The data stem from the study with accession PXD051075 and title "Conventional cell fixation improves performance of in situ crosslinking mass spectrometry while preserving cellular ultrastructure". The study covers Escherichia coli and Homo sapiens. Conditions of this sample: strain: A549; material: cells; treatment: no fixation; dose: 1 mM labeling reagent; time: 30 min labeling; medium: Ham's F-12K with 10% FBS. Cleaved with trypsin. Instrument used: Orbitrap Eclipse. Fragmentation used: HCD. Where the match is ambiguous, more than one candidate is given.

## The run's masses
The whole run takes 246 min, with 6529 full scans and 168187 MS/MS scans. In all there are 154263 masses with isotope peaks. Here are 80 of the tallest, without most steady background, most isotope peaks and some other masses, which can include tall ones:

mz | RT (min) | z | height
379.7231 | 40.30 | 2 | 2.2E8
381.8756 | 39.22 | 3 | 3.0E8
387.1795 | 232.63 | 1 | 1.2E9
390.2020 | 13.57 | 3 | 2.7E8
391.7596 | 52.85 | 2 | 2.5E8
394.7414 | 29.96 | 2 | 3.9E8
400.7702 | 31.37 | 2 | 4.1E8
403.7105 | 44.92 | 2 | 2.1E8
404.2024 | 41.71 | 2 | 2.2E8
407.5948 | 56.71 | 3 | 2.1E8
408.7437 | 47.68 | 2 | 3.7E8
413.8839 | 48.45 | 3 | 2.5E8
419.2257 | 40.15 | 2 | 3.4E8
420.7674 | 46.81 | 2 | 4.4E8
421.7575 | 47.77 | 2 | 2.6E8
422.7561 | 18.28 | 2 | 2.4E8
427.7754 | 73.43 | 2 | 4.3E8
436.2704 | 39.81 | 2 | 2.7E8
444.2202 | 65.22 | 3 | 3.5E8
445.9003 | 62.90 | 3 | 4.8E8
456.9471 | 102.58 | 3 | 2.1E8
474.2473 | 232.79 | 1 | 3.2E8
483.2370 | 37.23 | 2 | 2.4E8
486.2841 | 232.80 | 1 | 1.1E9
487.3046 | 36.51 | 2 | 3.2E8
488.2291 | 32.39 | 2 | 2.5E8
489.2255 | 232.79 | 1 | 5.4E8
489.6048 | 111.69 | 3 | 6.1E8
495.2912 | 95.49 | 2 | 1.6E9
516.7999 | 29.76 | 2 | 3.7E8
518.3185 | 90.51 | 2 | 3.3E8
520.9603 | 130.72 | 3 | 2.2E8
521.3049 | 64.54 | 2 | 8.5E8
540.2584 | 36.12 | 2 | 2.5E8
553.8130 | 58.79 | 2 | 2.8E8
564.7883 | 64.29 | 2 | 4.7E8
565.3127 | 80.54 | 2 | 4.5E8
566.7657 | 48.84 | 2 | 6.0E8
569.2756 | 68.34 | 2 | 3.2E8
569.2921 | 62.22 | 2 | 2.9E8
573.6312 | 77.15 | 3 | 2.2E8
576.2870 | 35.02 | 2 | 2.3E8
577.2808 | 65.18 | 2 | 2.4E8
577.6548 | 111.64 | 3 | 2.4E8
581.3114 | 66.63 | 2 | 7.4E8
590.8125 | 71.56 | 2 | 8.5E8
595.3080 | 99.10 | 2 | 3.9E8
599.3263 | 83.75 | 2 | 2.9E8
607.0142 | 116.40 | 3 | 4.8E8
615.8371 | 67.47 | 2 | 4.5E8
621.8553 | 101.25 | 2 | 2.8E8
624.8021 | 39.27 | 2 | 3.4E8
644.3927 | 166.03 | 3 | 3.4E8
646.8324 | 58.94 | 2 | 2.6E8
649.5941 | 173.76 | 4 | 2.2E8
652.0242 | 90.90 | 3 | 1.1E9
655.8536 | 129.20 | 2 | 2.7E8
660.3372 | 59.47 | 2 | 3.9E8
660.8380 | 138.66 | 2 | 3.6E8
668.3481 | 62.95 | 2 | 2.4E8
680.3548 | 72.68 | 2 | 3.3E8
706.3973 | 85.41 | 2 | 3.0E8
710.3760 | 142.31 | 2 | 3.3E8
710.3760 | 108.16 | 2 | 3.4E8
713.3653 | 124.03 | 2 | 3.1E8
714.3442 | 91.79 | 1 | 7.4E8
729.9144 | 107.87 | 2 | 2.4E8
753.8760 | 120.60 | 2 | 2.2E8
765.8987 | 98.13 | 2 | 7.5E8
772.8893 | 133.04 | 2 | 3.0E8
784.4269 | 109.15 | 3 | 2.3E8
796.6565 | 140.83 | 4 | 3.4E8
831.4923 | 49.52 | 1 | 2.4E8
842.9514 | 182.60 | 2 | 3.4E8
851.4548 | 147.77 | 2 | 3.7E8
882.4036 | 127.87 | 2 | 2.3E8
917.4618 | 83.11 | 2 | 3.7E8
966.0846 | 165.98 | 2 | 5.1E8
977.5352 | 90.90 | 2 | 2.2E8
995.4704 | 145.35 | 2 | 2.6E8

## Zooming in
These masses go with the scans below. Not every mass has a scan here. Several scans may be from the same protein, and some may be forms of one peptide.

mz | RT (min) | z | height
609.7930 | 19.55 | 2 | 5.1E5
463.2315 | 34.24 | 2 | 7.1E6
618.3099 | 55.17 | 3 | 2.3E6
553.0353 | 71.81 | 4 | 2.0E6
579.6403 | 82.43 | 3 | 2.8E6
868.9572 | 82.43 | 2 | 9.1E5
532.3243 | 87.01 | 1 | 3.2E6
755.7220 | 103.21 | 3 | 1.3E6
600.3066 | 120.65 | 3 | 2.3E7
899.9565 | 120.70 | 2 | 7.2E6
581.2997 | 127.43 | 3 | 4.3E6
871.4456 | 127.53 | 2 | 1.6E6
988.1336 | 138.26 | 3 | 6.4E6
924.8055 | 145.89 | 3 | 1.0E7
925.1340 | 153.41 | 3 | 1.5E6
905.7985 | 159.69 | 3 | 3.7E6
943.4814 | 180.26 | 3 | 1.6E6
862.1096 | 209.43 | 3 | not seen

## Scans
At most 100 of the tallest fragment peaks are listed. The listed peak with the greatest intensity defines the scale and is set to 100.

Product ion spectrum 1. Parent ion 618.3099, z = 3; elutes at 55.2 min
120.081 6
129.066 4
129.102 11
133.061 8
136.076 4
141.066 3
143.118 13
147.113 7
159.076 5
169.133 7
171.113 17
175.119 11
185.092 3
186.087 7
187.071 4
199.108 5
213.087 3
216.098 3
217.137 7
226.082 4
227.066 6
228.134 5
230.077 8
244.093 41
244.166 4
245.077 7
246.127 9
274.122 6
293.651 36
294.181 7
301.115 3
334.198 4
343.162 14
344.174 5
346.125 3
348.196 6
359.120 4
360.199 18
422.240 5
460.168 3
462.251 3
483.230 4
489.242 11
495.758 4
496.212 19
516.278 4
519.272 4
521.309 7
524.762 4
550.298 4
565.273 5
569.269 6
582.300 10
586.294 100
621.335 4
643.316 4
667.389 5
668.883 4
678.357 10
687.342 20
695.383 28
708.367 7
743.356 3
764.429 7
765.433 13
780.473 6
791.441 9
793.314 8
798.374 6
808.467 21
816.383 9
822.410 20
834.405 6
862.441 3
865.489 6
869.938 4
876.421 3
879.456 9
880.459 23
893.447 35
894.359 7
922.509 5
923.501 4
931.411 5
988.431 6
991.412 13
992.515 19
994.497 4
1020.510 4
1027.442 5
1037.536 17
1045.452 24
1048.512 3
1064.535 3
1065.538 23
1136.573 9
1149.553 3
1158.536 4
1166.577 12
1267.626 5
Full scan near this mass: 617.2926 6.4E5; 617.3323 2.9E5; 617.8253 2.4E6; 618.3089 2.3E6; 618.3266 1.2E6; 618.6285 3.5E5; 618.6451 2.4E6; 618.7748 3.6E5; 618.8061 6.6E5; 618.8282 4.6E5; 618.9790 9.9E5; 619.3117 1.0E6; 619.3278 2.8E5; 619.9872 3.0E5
Peaks accounted for: {"y1": 175.119, "y3": 360.199, "y4": 489.242, "y5": 586.294, "y5^2+": 293.651, "y6": 687.342, "y6^2+": 344.174, "y7": 816.383, "y8": 931.411, "y9": 988.431, "y10": 1045.452, "y11": 1158.536, "y16^2+": 869.938, "b4": 483.230, "b5": 582.300, "b6": 695.383, "b6^2+": 348.196, "b7": 808.467, "b8": 865.489, "b9": 922.509, "b10": 1037.536, "b10^2+": 519.272, "b11": 1166.577, "b12": 1267.626, "y5-NH3": 569.269, "y7-H2O": 798.374, "y10-H2O": 1027.442, "b5-NH3": 565.273, "b6-NH3": 678.357, "b7-NH3": 791.441, "b10-NH3": 1020.510, "b11-NH3": 1149.553, "a6": 667.389, "a7": 780.473, "internal-EG-CO": 159.076, "internal-PD-CO": 185.092, "internal-GQ": 186.087, "internal-EG": 187.071, "internal-TP": 199.108, "internal-PD": 213.087, "internal-DE-H2O": 227.066, "internal-GGD": 230.077, "internal-DE": 245.077, "internal-IGGD": 343.162, "internal-DET": 346.125, "internal-GGDE": 359.120}
Candidate sequences: {"NPDRVLIGGDETPEGQR": "99%"}
Probably co-isolated: VAGQDGSVVQFK, charge 2, m/z 617.83; its peaks: y1 147.113, b2 171.113, b3 228.134, y2 294.181, y3 422.240, y4 521.309, y7 764.429, y8 879.456, y10 1064.535

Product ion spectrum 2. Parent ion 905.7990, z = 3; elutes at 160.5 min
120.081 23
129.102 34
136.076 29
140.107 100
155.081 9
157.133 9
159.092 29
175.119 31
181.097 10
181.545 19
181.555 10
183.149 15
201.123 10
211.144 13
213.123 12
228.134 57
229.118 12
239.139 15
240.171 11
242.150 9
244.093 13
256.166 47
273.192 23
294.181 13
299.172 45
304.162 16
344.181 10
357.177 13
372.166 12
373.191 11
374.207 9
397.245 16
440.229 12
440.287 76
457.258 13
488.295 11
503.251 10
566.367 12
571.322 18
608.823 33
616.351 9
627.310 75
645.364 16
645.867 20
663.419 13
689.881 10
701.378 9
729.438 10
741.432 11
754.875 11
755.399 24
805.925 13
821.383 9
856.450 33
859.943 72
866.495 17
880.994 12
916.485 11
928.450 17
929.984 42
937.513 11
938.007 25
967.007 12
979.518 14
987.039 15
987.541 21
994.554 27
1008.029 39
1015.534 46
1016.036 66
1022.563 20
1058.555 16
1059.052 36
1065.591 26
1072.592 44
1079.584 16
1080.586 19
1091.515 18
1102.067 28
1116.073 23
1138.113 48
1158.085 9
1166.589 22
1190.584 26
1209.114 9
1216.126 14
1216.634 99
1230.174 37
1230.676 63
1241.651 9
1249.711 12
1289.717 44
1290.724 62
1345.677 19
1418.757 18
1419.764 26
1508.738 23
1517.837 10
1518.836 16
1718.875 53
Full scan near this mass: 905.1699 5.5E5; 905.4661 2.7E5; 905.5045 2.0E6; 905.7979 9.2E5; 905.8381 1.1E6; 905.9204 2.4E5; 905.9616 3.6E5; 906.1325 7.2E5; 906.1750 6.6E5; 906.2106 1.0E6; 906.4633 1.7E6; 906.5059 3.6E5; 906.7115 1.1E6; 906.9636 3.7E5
Peaks accounted for: {"y1": 175.119, "y7": 821.383, "y11": 1216.634, "y11^2+": 608.823, "y12": 1345.677, "y13": 1508.738, "y13^2+": 754.875, "y15": 1718.875, "y15^2+": 859.943, "y16^2+": 916.485, "y17^2+": 967.007, "y18^2+": 1015.534, "y19^2+": 1059.052, "y20^2+": 1116.073, "y21^2+": 1209.114, "b2": 228.134, "b3": 299.172, "internal-NAW": 372.166, "internal-PIY": 374.207, "internal-PIYE": 503.251, "Imm-Y": 136.076, "Imm-W": 159.092, "y18^2+ iso1": 1016.036}
Candidate sequences: {"INAWNSPTLPIYEPGLKEVVESCR": "99%"}

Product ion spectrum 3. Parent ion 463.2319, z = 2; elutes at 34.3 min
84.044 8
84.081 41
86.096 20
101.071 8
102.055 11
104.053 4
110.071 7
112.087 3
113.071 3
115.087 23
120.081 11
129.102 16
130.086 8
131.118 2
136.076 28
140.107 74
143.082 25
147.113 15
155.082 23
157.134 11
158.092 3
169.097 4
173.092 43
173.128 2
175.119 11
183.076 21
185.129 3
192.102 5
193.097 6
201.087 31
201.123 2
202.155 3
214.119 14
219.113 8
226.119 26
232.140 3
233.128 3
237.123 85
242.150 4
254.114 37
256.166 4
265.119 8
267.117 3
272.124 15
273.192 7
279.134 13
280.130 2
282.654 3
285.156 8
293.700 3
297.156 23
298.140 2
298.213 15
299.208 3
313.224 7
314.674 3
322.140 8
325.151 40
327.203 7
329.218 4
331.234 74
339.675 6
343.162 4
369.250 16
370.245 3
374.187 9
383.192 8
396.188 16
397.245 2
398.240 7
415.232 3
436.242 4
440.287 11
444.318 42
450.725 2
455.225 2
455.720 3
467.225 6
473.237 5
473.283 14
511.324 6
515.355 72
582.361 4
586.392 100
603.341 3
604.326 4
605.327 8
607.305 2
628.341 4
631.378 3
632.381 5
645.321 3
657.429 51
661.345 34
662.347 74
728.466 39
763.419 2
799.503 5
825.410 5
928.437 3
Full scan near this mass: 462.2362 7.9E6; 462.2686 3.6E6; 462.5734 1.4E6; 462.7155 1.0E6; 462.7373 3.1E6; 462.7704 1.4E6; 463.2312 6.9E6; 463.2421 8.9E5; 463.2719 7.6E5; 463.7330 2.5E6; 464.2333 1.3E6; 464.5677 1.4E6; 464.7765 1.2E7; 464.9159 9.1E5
Peaks accounted for: {"y1": 175.119, "y2": 232.140, "y4": 473.283, "y5": 604.326, "y6": 661.345, "b2": 265.119, "b3": 322.140, "y1-NH3": 158.092, "a2": 237.123, "Imm-M": 104.053, "Imm-R-NH3": 112.087, "Imm-Y": 136.076}
Candidate sequences: {"TYGMGK[Propionyl]GR": "40%"}

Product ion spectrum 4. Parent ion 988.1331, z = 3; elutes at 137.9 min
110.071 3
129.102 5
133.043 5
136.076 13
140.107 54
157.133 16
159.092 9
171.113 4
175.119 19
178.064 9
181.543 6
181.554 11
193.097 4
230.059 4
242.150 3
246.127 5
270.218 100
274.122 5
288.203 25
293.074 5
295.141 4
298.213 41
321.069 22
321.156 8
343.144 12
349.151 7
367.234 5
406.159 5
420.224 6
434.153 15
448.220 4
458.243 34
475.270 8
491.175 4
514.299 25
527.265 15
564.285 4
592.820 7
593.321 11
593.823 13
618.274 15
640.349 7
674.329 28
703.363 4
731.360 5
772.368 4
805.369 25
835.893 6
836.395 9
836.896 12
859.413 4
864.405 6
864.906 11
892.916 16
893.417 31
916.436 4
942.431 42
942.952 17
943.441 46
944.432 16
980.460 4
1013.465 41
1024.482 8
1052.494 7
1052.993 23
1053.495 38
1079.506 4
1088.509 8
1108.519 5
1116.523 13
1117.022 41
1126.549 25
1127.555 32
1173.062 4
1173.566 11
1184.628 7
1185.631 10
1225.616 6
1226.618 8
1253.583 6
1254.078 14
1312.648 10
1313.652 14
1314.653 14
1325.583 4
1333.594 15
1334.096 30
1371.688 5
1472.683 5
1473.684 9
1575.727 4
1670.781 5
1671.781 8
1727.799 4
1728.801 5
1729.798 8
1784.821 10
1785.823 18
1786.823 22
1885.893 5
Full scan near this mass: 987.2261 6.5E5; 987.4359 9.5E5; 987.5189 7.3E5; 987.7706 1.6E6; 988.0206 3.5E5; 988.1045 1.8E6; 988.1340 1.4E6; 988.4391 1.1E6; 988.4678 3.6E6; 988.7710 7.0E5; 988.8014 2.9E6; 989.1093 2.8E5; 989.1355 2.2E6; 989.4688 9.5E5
Peaks accounted for: {"y1": 175.119, "y2": 288.203, "y4": 514.299, "y5": 674.329, "y6": 805.369, "y7": 942.431, "y8": 1013.465, "y9": 1126.549, "y10": 1225.616, "y11": 1312.648, "y12": 1472.683, "y14": 1670.781, "y14^2+": 835.893, "y15": 1727.799, "y15^2+": 864.405, "y16": 1784.821, "y16^2+": 892.916, "y19^2+": 1052.494, "y21^2+": 1116.523, "y22^2+": 1173.062, "b2": 298.213, "b3": 458.243, "b4": 618.274, "b5": 731.360, "b7": 859.413, "b8": 916.436, "b9": 1079.506, "b14-NH3": 1473.684, "a1": 157.133, "a2": 270.218, "a5": 703.363, "internal-IG": 171.113, "internal-IGA": 242.150, "internal-IC[Carbamidomethyl]-CO": 246.127, "internal-IC[Carbamidomethyl]": 274.122, "internal-C[Carbamidomethyl]C[Carbamidomethyl]-CO": 293.074, "internal-C[Carbamidomethyl]C[Carbamidomethyl]": 321.069, "internal-GAGY": 349.151, "internal-IC[Carbamidomethyl]C[Carbamidomethyl]": 434.153, "internal-C[Carbamidomethyl]C[Carbamidomethyl]IG": 491.175, "Imm-H": 110.071, "Imm-C(cam)": 133.043, "Imm-Y": 136.076, "y14^2+ iso1": 836.395, "y14^2+ iso2": 836.896, "y15^2+ iso1": 864.906, "y16^2+ iso1": 893.417, "y7 iso1": 943.441, "y9 iso1": 1127.555, "y10 iso1": 1226.618, "y11 iso1": 1313.652, "y11 iso2": 1314.653, "y14 iso1": 1671.781, "y15 iso1": 1728.801, "y15 iso2": 1729.798, "y16 iso1": 1785.823, "y16 iso2": 1786.823}
Candidate sequences: {"K[Propionyl]IC[Carbamidomethyl]C[Carbamidomethyl]IGAGYVGGPTC[Carbamidomethyl]SVIAHMC[Carbamidomethyl]PEIR": "90%"}

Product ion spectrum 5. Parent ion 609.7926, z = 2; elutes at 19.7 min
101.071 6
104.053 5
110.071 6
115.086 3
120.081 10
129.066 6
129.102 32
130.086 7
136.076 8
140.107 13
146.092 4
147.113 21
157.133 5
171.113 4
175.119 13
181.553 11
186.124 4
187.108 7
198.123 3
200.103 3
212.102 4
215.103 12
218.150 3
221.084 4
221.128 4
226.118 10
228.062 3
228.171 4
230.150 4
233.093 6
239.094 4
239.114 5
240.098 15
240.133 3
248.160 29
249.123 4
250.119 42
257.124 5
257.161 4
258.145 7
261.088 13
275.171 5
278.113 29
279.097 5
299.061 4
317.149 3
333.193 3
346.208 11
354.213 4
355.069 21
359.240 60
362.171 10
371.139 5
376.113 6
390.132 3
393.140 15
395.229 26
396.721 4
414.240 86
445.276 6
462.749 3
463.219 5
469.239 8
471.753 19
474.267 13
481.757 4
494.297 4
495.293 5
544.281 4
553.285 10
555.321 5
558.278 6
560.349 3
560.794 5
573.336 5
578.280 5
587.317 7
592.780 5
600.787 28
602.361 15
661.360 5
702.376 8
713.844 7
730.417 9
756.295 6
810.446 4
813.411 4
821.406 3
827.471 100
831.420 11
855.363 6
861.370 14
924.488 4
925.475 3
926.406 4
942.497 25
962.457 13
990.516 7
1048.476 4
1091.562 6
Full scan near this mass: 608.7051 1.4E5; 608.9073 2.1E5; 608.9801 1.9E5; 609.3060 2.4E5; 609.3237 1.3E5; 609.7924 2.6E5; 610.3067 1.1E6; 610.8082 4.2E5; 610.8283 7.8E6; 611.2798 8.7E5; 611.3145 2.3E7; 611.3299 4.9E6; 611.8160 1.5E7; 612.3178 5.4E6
Peaks accounted for: {"y1": 147.113, "y2": 275.171, "y3": 346.208, "y4": 445.276, "y5": 573.336, "y6": 702.376, "y7": 831.420, "y8": 962.457, "b2": 257.124, "y1-H2O": 129.102, "y1-NH3": 130.086, "y2-H2O": 257.161, "y2-NH3": 258.145, "y7-H2O": 813.411, "b2-H2O": 239.114, "b2-NH3": 240.098, "b3-NH3": 371.139, "b6-H2O": 756.295, "b7-H2O": 855.363, "b8-H2O": 926.406, "a1": 101.071, "prec-H2O^2+": 600.787, "Imm-M": 104.053}
Candidate sequences: {"QQMEEQVAQK": "99%"}

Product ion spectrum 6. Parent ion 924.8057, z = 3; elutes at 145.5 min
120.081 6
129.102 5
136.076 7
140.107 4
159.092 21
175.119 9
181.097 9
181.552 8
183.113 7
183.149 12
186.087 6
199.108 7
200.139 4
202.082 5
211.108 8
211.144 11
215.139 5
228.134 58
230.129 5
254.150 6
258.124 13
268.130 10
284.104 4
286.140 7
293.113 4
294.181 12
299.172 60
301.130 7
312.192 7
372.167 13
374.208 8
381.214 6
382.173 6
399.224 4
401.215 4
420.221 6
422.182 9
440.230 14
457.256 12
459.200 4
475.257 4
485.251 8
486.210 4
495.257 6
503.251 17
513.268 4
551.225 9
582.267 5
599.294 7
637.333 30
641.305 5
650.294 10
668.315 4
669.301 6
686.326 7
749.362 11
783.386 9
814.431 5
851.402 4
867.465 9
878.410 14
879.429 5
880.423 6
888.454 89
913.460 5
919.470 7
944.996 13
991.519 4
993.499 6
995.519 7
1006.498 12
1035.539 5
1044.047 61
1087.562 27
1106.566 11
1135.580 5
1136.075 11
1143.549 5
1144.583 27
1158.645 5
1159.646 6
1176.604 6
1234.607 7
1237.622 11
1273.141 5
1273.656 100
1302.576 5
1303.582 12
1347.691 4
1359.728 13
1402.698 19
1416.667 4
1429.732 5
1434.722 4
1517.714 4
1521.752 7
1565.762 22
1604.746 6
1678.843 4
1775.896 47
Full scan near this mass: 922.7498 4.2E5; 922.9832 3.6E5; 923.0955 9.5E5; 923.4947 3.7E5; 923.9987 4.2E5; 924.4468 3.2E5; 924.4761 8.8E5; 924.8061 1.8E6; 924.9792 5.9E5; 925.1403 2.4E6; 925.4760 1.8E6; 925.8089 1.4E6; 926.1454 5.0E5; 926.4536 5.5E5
Against scan 2, the neutral mass is about 57.02 Da heavier. The peaks in common include scan 2's b2, b3 and y1. Moved by the same mass, divided by the ion's charge: scan 2's y7 to 878.410, y11 to 1273.656, y11^2+ to 637.333, y12 to 1402.698, y13 to 1565.762.
Peaks accounted for: {"y1": 175.119, "y3": 422.182, "y4": 551.225, "y5": 650.294, "y6": 749.362, "y7": 878.410, "y8": 1006.498, "y10": 1176.604, "y11": 1273.656, "y11^2+": 637.333, "y12": 1402.698, "y13": 1565.762, "y14": 1678.843, "y15": 1775.896, "y15^2+": 888.454, "y16^2+": 944.996, "y17^2+": 995.519, "y18^2+": 1044.047, "y19^2+": 1087.562, "y20^2+": 1144.583, "y21^2+": 1237.622, "y22^2+": 1273.141, "b2": 228.134, "b3": 299.172, "b4": 485.251, "b5": 599.294, "b6": 686.326, "b7": 783.386, "y18-NH3^2+": 1035.539, "y20-H2O^2+": 1135.580, "y20-NH3^2+": 1136.075, "b2-NH3": 211.108, "b5-NH3": 582.267, "b6-H2O": 668.315, "b6-NH3": 669.301, "a2": 200.139, "a4": 457.256, "internal-PT-H2O": 181.097, "internal-LP-CO": 183.149, "internal-NA": 186.087, "internal-PT": 199.108, "internal-NS": 202.082, "internal-LP": 211.144, "internal-TL": 215.139, "internal-AW-CO": 230.129, "internal-AW": 258.124, "internal-SPT-H2O": 268.130, "internal-SPT": 286.140, "internal-YE": 293.113, "internal-PTL-H2O": 294.181, "internal-WN": 301.130, "internal-PTL": 312.192, "internal-NAW": 372.167, "internal-PIY": 374.208, "internal-SPTL": 399.224, "internal-AWNS": 459.200, "internal-NAWN": 486.210, "internal-PIYE": 503.251, "Imm-Y": 136.076, "Imm-W": 159.092}
Candidate sequences: {"INAWNSPTLPIYEPGLKEVVESC[Carbamidomethyl]R": "99%"}

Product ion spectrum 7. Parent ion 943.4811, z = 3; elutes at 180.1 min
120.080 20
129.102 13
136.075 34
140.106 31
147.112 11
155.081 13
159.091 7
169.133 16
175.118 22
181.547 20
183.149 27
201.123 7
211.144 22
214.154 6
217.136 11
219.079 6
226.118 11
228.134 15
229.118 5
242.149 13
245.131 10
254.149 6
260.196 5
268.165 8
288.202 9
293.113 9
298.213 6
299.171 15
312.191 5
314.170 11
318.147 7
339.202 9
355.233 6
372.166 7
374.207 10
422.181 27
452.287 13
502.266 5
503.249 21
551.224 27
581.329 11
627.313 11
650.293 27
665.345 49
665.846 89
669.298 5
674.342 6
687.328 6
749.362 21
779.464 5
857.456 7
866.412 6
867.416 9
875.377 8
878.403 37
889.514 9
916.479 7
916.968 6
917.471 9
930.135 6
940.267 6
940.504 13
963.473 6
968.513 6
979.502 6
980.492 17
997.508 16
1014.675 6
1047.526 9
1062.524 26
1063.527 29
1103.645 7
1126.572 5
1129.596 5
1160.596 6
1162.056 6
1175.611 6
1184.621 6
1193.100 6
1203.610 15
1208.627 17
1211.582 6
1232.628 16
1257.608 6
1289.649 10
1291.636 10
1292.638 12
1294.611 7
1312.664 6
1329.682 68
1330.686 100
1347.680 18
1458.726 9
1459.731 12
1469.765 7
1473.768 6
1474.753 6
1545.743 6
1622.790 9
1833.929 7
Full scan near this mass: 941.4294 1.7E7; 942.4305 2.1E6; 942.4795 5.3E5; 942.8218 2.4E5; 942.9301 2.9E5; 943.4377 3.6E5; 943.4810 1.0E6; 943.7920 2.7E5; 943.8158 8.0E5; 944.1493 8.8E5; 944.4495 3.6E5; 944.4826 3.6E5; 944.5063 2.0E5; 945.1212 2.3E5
Against scan 6, this peptide measures about 56.03 Da heavier. The peaks in common include scan 6's b2, b3, y1, y3, y4, y5, y6 and y7. Moved by the same mass, divided by the ion's charge: scan 6's y8 to 1062.524, y10 to 1232.628, y11 to 1329.682, y11^2+ to 665.345, y12 to 1458.726.
Peaks accounted for: {"y1": 175.118, "y3": 422.181, "y4": 551.224, "y5": 650.293, "y6": 749.362, "y7": 878.403, "y8": 1062.524, "y9": 1175.611, "y10": 1232.628, "y11": 1329.682, "y11^2+": 665.345, "y12": 1458.726, "b2": 228.134, "b3": 299.171, "b9": 997.508, "y11-NH3": 1312.664, "y22-NH3^2+": 1292.638, "b6-NH3": 669.298, "b8-H2O": 866.412, "b9-H2O": 979.502, "b9-NH3": 980.492, "internal-PGL": 268.165, "internal-PTL": 312.191, "internal-GLK[Propionyl]": 355.233, "internal-NAW": 372.166, "internal-PIY": 374.207, "internal-PGLK[Propionyl]": 452.287, "internal-PIYE": 503.249, "internal-PGLK[Propionyl]E": 581.329, "Imm-Y": 136.075, "Imm-W": 159.091, "y8 iso1": 1063.527, "y11 iso1": 1330.686, "y12 iso1": 1459.731}
Candidate sequences: {"INAWNSPTLPIYEPGLK[Propionyl]EVVESC[Carbamidomethyl]R": "90%"}

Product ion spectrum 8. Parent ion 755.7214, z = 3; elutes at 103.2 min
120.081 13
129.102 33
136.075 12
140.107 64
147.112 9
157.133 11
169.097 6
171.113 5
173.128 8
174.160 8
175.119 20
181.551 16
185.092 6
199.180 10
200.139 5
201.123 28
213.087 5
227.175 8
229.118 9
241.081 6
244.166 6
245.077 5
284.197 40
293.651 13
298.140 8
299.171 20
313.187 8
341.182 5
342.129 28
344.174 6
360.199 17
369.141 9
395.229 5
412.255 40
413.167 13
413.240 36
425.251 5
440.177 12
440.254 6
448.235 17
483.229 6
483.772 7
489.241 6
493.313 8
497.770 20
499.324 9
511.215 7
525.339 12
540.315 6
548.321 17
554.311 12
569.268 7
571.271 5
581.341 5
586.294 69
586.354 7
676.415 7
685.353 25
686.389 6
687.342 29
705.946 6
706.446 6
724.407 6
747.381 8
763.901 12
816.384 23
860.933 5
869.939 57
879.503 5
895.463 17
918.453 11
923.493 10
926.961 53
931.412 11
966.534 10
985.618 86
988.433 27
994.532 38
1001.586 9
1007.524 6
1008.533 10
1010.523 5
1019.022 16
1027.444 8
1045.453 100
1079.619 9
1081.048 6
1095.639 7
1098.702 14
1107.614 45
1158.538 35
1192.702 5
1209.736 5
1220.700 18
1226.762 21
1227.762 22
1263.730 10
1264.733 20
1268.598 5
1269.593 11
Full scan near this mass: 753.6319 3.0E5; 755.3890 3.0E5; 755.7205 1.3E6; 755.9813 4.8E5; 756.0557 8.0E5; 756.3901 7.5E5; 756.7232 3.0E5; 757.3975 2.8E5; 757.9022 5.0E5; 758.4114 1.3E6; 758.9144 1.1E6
Relative to scan 1, the neutral mass is about 412.23 Da heavier. The peaks in common include that scan's y6, y6^2+, y7, y8, y9, y10, y11 and y16^2+. Moved by the same mass, divided by the ion's charge: that scan's b4 to 895.463 (b7 here), b5 to 994.532 (b8 here), b6 to 1107.614 (b9 here), b6^2+ to 554.311 (b9^2+ here), b7 to 1220.700 (b10 here).
Peaks accounted for: {"y1": 175.119, "y3": 360.199, "y4": 489.241, "y5": 586.294, "y5^2+": 293.651, "y6": 687.342, "y6^2+": 344.174, "y7": 816.384, "y8": 931.412, "y9": 988.433, "y10": 1045.453, "y11": 1158.538, "y14^2+": 763.901, "y16^2+": 869.939, "y17^2+": 926.961, "y18^2+": 1019.022, "b2": 229.118, "b3": 413.240, "b7": 895.463, "b7^2+": 448.235, "b8": 994.532, "b8^2+": 497.770, "b9": 1107.614, "b9^2+": 554.311, "b10": 1220.700, "y5-NH3": 569.268, "y10-H2O": 1027.444, "y16-H2O^2+": 860.933, "y17-NH3^2+": 918.453, "b3-H2O": 395.229, "a2": 201.123, "a8": 966.534, "a9": 1079.619, "a10": 1192.702, "internal-IG": 171.113, "internal-PD-CO": 185.092, "internal-LI-CO": 199.180, "internal-PD": 213.087, "internal-LI": 227.175, "internal-DE": 245.077, "internal-LIG": 284.197, "internal-K[Propionyl]N": 299.171, "internal-LK[Propionyl]N": 412.255, "internal-NPDR": 483.229, "internal-PDRVL": 581.341}
Candidate sequences: {"DLK[Propionyl]NPDRVLIGGDETPEGQR": "90%"}

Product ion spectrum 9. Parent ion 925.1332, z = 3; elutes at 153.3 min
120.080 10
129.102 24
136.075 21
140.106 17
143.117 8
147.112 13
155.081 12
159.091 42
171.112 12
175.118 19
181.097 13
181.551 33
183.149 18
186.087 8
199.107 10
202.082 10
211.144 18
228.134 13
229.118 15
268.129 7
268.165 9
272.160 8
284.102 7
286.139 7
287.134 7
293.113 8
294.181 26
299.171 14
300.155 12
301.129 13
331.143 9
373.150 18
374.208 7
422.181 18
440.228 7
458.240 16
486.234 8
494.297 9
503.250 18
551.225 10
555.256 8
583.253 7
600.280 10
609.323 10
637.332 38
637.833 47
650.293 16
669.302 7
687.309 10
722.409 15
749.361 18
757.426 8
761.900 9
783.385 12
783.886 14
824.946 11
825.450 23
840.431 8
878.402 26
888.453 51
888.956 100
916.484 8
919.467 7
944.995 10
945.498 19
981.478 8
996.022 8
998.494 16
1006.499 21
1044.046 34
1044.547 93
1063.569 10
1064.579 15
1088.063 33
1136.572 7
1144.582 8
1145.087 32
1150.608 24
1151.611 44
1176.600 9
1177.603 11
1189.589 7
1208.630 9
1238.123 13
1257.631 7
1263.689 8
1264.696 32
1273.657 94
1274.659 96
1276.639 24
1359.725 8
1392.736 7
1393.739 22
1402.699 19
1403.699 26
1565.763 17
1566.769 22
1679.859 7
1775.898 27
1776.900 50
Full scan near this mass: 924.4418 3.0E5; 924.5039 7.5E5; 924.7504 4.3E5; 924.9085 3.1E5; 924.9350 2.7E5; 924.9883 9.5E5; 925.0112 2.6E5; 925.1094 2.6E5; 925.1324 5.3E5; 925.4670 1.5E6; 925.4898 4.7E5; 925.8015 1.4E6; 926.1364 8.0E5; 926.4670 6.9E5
Relative to scan 6, this peptide measures about 0.98 Da heavier. The peaks in common include scan 6's y11^2+, y12, y13, y15, y15^2+, y16^2+, y18^2+ and y20^2+. Moved by the same mass: scan 6's b2 to 229.118, b3 to 300.155, b4 to 486.234, b5 to 600.280, b6 to 687.309.
Peaks accounted for: {"y1": 175.118, "y3": 422.181, "y4": 551.225, "y5": 650.293, "y6": 749.361, "y7": 878.402, "y8": 1006.499, "y10": 1176.600, "y11": 1273.657, "y11^2+": 637.332, "y12": 1402.699, "y13": 1565.763, "y13^2+": 783.385, "y15": 1775.898, "y15^2+": 888.453, "y16^2+": 944.995, "y18^2+": 1044.046, "y20^2+": 1144.582, "b2": 229.118, "b3": 300.155, "b4": 486.234, "b5": 600.280, "b6": 687.309, "b9": 998.494, "b11": 1208.630, "b5-NH3": 583.253, "b6-H2O": 669.302, "a3": 272.160, "a4": 458.240, "prec-NH3^3+": 919.467, "internal-SPT-H2O": 268.129, "internal-PGL": 268.165, "internal-SPT": 286.139, "internal-N[Deamidated]AW": 373.150, "internal-PIY": 374.208, "internal-PIYE": 503.250, "Imm-Y": 136.075, "Imm-W": 159.091, "y11^2+ iso1": 637.833, "y13^2+ iso1": 783.886, "y15^2+ iso1": 888.956, "y16^2+ iso1": 945.498, "y10 iso1": 1177.603, "y11 iso1": 1274.659, "y12 iso1": 1403.699, "y13 iso1": 1566.769, "y15 iso1": 1776.900}
Candidate sequences: {"IN[Deamidated]AWNSPTLPIYEPGLKEVVESC[Carbamidomethyl]R": "80%", "INAWN[Deamidated]SPTLPIYEPGLKEVVESC[Carbamidomethyl]R": "10%"}

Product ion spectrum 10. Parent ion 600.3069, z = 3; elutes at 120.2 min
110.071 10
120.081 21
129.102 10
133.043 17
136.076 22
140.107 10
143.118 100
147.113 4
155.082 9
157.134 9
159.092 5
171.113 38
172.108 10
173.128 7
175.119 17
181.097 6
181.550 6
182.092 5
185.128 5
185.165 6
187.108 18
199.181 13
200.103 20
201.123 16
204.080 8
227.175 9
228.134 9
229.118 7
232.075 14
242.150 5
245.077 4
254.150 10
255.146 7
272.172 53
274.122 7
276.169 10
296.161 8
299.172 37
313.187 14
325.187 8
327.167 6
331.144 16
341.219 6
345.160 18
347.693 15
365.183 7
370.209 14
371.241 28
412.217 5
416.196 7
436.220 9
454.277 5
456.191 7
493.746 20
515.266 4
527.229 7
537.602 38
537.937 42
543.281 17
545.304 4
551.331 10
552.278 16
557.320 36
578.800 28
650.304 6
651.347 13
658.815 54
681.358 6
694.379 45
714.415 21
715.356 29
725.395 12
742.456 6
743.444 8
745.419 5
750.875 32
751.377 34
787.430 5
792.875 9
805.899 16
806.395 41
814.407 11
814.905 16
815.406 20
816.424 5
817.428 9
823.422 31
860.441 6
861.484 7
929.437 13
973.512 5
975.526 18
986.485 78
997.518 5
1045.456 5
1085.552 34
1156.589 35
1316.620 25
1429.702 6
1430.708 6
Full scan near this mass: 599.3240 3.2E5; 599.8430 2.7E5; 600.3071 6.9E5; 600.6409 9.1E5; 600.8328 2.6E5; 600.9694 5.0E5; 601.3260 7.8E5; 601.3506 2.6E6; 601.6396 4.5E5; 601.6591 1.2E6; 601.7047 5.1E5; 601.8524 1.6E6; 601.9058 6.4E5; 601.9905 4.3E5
Peaks accounted for: {"y1": 175.119, "y2": 272.172, "y3": 371.241, "y4": 557.320, "y5": 694.379, "y5^2+": 347.693, "y6": 823.422, "y6^2+": 412.217, "y7": 986.485, "y7^2+": 493.746, "y8": 1085.552, "y8^2+": 543.281, "y9": 1156.589, "y9^2+": 578.800, "y10": 1316.620, "y10^2+": 658.815, "y11": 1429.702, "y11^2+": 715.356, "y12^2+": 750.875, "y13^2+": 814.905, "b2": 171.113, "b3": 299.172, "b4": 370.209, "y2-NH3": 255.146, "y6-NH3": 806.395, "y10-NH3^2+": 650.304, "y13-H2O^2+": 805.899, "a2": 143.118, "internal-AL-CO": 157.134, "internal-QA-CO": 172.108, "internal-AL": 185.128, "internal-QA": 200.103, "internal-C[Carbamidomethyl]A-CO": 204.080, "internal-VQ": 228.134, "internal-C[Carbamidomethyl]A": 232.075, "internal-LC[Carbamidomethyl]": 274.122, "internal-QAL": 313.187, "internal-C[Carbamidomethyl]AV": 331.144, "internal-ALC[Carbamidomethyl]": 345.160, "internal-ALC[Carbamidomethyl]A": 416.196, "Imm-H": 110.071, "Imm-C(cam)": 133.043, "Imm-Y": 136.076, "Imm-W": 159.092, "y12^2+ iso1": 751.377, "y13^2+ iso1": 815.406, "y11 iso1": 1430.708}
Candidate sequences: {"AVQALC[Carbamidomethyl]AVYEHWVPR": "99%"}

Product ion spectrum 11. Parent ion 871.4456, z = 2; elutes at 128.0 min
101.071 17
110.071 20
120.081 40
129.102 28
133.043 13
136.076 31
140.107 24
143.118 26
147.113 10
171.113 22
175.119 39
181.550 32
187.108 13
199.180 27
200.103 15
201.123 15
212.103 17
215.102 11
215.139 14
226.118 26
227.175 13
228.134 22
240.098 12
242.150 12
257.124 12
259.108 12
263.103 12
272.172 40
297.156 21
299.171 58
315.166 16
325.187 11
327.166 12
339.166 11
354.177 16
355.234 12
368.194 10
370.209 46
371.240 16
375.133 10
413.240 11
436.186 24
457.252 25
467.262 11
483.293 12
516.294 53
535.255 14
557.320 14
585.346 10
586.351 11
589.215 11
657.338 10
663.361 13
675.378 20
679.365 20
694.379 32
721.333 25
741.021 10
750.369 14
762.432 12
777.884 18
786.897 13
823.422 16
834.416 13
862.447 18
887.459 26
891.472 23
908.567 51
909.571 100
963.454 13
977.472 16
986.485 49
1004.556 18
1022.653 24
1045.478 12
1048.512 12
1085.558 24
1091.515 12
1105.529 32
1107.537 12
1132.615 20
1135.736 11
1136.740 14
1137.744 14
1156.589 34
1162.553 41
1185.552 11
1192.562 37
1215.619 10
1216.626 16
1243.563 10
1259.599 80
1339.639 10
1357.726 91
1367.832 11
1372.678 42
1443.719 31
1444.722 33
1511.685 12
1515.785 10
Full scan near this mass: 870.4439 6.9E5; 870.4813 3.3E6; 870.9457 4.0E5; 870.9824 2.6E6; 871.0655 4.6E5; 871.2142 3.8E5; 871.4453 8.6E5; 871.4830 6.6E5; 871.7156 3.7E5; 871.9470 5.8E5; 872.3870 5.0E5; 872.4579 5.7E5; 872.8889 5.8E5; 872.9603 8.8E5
Relative to scan 10, the neutral mass is about 57.02 Da lighter. Shared peaks include scan 10's y2, y3, y4, y5, y6, y7, y8 and y9. Shifted by that mass: that scan's y10 to 1259.599, y11 to 1372.678.
Peaks accounted for: {"y1": 175.119, "y2": 272.172, "y3": 371.240, "y4": 557.320, "y5": 694.379, "y6": 823.422, "y7": 986.485, "y8": 1085.558, "y9": 1156.589, "y10": 1259.599, "y11": 1372.678, "y12": 1443.719, "b2": 171.113, "b3": 299.171, "b4": 370.209, "b5": 483.293, "b7": 657.338, "b10": 1048.512, "y13-NH3^2+": 777.884, "a2": 143.118, "prec-H2O^2+": 862.447, "Imm-Q": 101.071, "Imm-H": 110.071, "Imm-Y": 136.076, "y12 iso1": 1444.722}
Candidate sequences: {"AVQALCAVYEHWVPR": "99%"}

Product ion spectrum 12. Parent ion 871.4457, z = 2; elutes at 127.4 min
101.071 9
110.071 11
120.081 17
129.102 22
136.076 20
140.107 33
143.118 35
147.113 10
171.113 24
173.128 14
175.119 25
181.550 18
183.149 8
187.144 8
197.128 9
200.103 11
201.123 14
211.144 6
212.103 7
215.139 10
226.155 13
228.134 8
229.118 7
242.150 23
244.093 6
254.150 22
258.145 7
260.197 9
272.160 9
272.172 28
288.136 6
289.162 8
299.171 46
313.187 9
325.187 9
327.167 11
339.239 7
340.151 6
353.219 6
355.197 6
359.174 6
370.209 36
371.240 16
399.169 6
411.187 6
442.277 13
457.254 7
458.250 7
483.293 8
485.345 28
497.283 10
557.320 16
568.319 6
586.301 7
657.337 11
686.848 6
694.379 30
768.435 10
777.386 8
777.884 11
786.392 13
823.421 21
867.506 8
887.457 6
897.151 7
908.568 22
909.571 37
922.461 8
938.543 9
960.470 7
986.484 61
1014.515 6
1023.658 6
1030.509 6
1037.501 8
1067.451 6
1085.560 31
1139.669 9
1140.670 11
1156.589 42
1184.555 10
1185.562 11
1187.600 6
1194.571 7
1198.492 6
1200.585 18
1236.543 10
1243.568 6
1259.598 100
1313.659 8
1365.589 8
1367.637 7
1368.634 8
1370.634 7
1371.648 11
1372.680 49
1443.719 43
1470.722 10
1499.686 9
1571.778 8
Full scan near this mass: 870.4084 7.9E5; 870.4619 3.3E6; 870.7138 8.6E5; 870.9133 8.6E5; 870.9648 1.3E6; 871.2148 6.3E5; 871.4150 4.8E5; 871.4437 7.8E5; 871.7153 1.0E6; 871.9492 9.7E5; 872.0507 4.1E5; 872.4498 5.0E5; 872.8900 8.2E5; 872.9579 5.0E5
The same precursor as scan 11. Shared peaks include scan 11's y5, y6, y7, y8, y9, y10, y11 and y12.
Peaks accounted for: {"y1": 175.119, "y2": 272.172, "y3": 371.240, "y4": 557.320, "y5": 694.379, "y6": 823.421, "y7": 986.484, "y8": 1085.560, "y9": 1156.589, "y10": 1259.598, "y11": 1372.680, "y11^2+": 686.848, "y12": 1443.719, "y13": 1571.778, "y13^2+": 786.392, "b2": 171.113, "b3": 299.171, "b4": 370.209, "b5": 483.293, "b6": 586.301, "b7": 657.337, "b11": 1185.562, "b12": 1371.648, "b13": 1470.722, "y13-H2O^2+": 777.386, "y13-NH3^2+": 777.884, "b10-H2O": 1030.509, "a2": 143.118, "internal-VP": 197.128, "internal-QA": 200.103, "internal-VQ": 228.134, "internal-ALC": 288.136, "internal-QAL": 313.187, "internal-ALCA": 359.174, "Imm-Q": 101.071, "Imm-H": 110.071, "Imm-Y": 136.076}
Candidate sequences: {"AVQALCAVYEHWVPR": "99%"}

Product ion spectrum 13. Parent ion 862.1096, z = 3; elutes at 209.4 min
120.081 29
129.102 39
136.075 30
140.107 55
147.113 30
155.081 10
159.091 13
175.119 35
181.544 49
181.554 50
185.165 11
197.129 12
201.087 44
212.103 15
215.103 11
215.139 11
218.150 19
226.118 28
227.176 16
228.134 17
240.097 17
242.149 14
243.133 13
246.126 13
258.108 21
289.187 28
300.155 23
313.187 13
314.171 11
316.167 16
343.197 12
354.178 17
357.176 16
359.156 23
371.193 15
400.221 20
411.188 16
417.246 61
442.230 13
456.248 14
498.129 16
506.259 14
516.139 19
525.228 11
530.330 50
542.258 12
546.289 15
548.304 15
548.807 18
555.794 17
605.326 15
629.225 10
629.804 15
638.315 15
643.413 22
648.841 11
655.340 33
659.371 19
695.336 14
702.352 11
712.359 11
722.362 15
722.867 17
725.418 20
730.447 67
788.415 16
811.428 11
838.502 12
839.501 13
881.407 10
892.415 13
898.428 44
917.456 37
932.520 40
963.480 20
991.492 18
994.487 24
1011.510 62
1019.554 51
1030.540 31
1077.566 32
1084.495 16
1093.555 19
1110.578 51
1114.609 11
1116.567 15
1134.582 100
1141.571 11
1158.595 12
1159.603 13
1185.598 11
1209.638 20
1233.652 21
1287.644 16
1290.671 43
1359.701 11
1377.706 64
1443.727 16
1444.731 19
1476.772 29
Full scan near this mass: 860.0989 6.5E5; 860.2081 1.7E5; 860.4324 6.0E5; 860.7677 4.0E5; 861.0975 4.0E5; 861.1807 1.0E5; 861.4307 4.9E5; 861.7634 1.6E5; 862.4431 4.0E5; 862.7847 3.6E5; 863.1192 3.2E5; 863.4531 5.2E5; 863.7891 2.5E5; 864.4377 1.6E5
Peaks accounted for: {"y1": 175.119, "y3": 417.246, "y4": 546.289, "y5": 659.371, "y6": 788.415, "y7": 917.456, "y8": 1030.540, "y9": 1158.595, "y10": 1287.644, "b6": 725.418, "b7": 838.502, "b9^2+": 548.304, "b16^2+": 963.480, "y3-NH3": 400.221, "y9-NH3": 1141.571, "b17-NH3^2+": 1011.510, "a2": 185.165, "b9^2+ iso1": 548.807, "b7 iso1": 839.501, "y9 iso1": 1159.603}
Candidate sequences: {"VLK[Propionyl]EQALQEAMEQLEQ[Deamidated]LELER": "40%"}

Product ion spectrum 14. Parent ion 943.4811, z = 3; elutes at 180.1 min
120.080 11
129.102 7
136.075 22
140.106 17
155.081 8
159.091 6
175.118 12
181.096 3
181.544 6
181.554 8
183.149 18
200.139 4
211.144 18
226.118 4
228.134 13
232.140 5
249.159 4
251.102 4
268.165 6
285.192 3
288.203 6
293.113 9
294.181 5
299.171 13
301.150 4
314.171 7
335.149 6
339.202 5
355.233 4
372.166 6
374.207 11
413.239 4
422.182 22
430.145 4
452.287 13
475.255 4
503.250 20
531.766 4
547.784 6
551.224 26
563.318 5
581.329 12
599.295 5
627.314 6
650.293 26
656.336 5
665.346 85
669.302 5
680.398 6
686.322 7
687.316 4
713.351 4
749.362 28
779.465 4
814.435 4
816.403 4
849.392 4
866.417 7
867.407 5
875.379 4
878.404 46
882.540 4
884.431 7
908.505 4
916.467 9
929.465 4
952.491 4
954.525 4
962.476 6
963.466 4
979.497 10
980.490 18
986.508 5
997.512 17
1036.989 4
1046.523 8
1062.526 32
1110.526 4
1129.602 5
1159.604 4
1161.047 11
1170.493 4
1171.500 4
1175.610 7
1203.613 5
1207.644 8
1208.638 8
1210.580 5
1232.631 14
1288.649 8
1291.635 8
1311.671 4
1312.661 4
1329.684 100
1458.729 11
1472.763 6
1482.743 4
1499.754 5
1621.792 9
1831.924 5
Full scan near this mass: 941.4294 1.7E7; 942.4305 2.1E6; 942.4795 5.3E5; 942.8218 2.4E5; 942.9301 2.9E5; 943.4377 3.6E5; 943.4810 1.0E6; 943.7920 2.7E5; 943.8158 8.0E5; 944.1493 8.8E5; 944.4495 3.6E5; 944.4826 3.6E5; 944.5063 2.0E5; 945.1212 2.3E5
The same precursor as scan 7 and at about the same time. Recurring here: that scan's y6, y7, y8, y9, y10, y11, y11^2+ and y12.
Peaks accounted for: {"y1": 175.118, "y2": 335.149, "y3": 422.182, "y4": 551.224, "y5": 650.293, "y6": 749.362, "y7": 878.404, "y8": 1062.526, "y8^2+": 531.766, "y9": 1175.610, "y10": 1232.631, "y11": 1329.684, "y11^2+": 665.346, "y12": 1458.729, "y13": 1621.792, "y15": 1831.924, "y15^2+": 916.467, "b2": 228.134, "b3": 299.171, "b5": 599.295, "b6": 686.322, "b8": 884.431, "b9": 997.512, "b11": 1207.644, "b13": 1499.754, "y11-H2O": 1311.671, "y11-NH3": 1312.661, "y11-H2O^2+": 656.336, "b6-NH3": 669.302, "b8-H2O": 866.417, "b8-NH3": 867.407, "b9-H2O": 979.497, "b9-NH3": 980.490, "a2": 200.139, "internal-PG": 155.081, "internal-LP-CO": 183.149, "internal-LP": 211.144, "internal-PGL": 268.165, "internal-YE": 293.113, "internal-K[Propionyl]E": 314.171, "internal-GLK[Propionyl]": 355.233, "internal-NAW": 372.166, "internal-PIY": 374.207, "internal-K[Propionyl]EV": 413.239, "internal-PGLK[Propionyl]": 452.287, "internal-PIYE": 503.250, "internal-PGLK[Propionyl]E": 581.329, "internal-PGLK[Propionyl]EV": 680.398, "Imm-Y": 136.075, "Imm-W": 159.091, "b11 iso1": 1208.638}
Candidate sequences: {"INAWNSPTLPIYEPGLK[Propionyl]EVVESC[Carbamidomethyl]R": "90%"}

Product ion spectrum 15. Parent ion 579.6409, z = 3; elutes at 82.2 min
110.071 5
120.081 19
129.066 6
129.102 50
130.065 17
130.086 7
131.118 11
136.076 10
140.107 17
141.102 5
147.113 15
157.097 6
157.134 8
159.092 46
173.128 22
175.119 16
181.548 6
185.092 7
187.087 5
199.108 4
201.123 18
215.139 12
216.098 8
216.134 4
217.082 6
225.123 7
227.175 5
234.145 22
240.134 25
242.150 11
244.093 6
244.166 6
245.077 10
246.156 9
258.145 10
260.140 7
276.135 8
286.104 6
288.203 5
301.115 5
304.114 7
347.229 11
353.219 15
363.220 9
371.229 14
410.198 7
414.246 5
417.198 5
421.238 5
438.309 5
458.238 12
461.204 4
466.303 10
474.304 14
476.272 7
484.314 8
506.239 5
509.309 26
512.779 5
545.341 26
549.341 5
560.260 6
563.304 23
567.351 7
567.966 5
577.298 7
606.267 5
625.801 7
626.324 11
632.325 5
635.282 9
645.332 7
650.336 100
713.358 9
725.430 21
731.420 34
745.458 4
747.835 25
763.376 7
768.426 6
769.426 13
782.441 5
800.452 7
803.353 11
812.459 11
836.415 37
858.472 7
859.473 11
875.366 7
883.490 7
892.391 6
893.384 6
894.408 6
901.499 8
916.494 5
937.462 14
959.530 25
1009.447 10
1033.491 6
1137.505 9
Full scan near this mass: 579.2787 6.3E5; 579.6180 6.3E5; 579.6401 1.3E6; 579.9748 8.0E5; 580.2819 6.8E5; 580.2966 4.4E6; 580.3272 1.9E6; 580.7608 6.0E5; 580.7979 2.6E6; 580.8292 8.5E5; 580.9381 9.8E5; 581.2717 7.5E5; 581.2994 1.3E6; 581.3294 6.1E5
Peaks accounted for: {"y1": 147.113, "y2": 234.145, "y3": 347.229, "y4": 476.272, "y5": 563.304, "y6": 650.336, "y7": 836.415, "y8": 937.462, "b2": 258.145, "b3": 371.229, "b4": 484.314, "b7": 800.452, "b8": 901.499, "y1-H2O": 129.102, "y1-NH3": 130.086, "y2-H2O": 216.134, "y6-H2O": 632.325, "y7-NH3^2+": 410.198, "y9-H2O": 1033.491, "b2-H2O": 240.134, "b3-H2O": 353.219, "b4-H2O": 466.303, "b5-H2O": 567.351, "b7-H2O": 782.441, "b8-H2O": 883.490, "internal-SSE-H2O": 286.104, "internal-SSE": 304.114, "internal-SSEL": 417.198, "Imm-W": 159.092}
Candidate sequences: {"EKILTTNTWSSELSK": "99%"}
Probably co-isolated: TVFSPTLPAAR, charge 2, m/z 580.33; its peaks: y1 175.119, b2 201.123, y2 246.156, y4 414.246, y7 725.430, y8 812.459, y9 959.530

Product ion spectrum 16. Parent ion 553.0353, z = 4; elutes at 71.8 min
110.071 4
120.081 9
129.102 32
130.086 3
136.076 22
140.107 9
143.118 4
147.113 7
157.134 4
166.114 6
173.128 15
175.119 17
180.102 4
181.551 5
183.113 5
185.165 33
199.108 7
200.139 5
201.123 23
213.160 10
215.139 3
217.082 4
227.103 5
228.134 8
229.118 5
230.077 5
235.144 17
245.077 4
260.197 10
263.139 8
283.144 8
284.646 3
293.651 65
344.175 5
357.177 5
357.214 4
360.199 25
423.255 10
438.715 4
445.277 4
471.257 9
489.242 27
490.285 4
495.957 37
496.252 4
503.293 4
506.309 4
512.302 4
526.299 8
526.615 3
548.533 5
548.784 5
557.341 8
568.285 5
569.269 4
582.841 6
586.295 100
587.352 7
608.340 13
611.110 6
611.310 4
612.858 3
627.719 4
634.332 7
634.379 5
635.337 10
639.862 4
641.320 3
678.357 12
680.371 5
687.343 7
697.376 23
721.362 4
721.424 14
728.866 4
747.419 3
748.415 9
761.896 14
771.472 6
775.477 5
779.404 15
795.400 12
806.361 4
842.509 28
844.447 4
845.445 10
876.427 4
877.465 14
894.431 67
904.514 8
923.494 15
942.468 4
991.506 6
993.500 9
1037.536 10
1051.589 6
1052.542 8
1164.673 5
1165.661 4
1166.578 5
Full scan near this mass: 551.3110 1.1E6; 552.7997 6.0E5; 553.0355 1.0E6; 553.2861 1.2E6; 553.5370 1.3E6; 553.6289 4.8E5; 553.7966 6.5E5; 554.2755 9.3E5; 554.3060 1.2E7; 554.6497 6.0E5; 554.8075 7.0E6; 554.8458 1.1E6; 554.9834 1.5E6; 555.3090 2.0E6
Compared with scan 8, the neutral mass is about 56.03 Da lighter. Recurring here: that scan's b2, y1, y3, y4, y5, y5^2+, y6 and y6^2+. Shifted by that mass, divided by the ion's charge: that scan's b3 to 357.214, b9 to 1051.589, b9^2+ to 526.299, b10 to 1164.673.
Peaks accounted for: {"y1": 175.119, "y3": 360.199, "y4": 489.242, "y5": 586.295, "y5^2+": 293.651, "y6": 687.343, "y6^2+": 344.175, "b2": 229.118, "b3": 357.214, "b4": 471.257, "b9": 1051.589, "b9^2+": 526.299, "b10": 1164.673, "b10^2+": 582.841, "b12^2+": 639.862, "b13^2+": 697.376, "b14^2+": 761.896, "y5-H2O": 568.285, "y5-NH3": 569.269, "y5-H2O^2+": 284.646, "a2": 201.123, "prec-H2O^4+": 548.533, "prec-NH3^4+": 548.784, "internal-IGG": 228.134, "internal-GGD": 230.077}
Candidate sequences: {"DLKNPDRVLIGGDETPEGQR": "99%"}

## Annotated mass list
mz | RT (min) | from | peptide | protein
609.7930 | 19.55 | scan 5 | QQMEEQVAQK | SWAP70
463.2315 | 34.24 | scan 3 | TYGMGK[Propionyl]GR (only a guess) | UGDH, if the peptide is right
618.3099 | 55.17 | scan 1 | NPDRVLIGGDETPEGQR | UGDH
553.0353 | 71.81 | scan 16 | DLKNPDRVLIGGDETPEGQR | UGDH
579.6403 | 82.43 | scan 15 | EKILTTNTWSSELSK | UGDH
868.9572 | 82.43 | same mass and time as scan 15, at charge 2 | EKILTTNTWSSELSK | UGDH
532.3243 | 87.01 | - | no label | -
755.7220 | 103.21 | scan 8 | DLK[Propionyl]NPDRVLIGGDETPEGQR | UGDH
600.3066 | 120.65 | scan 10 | AVQALC[Carbamidomethyl]AVYEHWVPR | UGDH
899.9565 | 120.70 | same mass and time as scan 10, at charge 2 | AVQALC[Carbamidomethyl]AVYEHWVPR | UGDH
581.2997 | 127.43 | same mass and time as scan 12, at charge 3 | AVQALCAVYEHWVPR | UGDH
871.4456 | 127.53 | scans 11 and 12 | AVQALCAVYEHWVPR | UGDH
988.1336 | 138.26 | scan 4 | K[Propionyl]IC[Carbamidomethyl]C[Carbamidomethyl]IGAGYVGGPTC[Carbamidomethyl]SVIAHMC[Carbamidomethyl]PEIR | UGDH
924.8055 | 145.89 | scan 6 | INAWNSPTLPIYEPGLKEVVESC[Carbamidomethyl]R | UGDH
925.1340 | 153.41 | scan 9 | IN[Deamidated]AWNSPTLPIYEPGLKEVVESC[Carbamidomethyl]R (site uncertain) | UGDH
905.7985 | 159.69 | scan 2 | INAWNSPTLPIYEPGLKEVVESCR | UGDH
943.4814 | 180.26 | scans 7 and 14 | INAWNSPTLPIYEPGLK[Propionyl]EVVESC[Carbamidomethyl]R | UGDH
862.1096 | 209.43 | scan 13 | VLK[Propionyl]EQALQEAMEQLEQ[Deamidated]LELER (only a guess) | SWAP70, if the peptide is right

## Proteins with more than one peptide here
- Scans 1, 2, 4, 6, 7, 8, 9, 10, 11, 12, 14, 15 and 16: 6 peptides of UDP-glucose 6-dehydrogenase (UGDH, O60701). These scans cover residues 6-31, 42-65 and 171-220 of its 494 residues. Scan 3 may belong here too.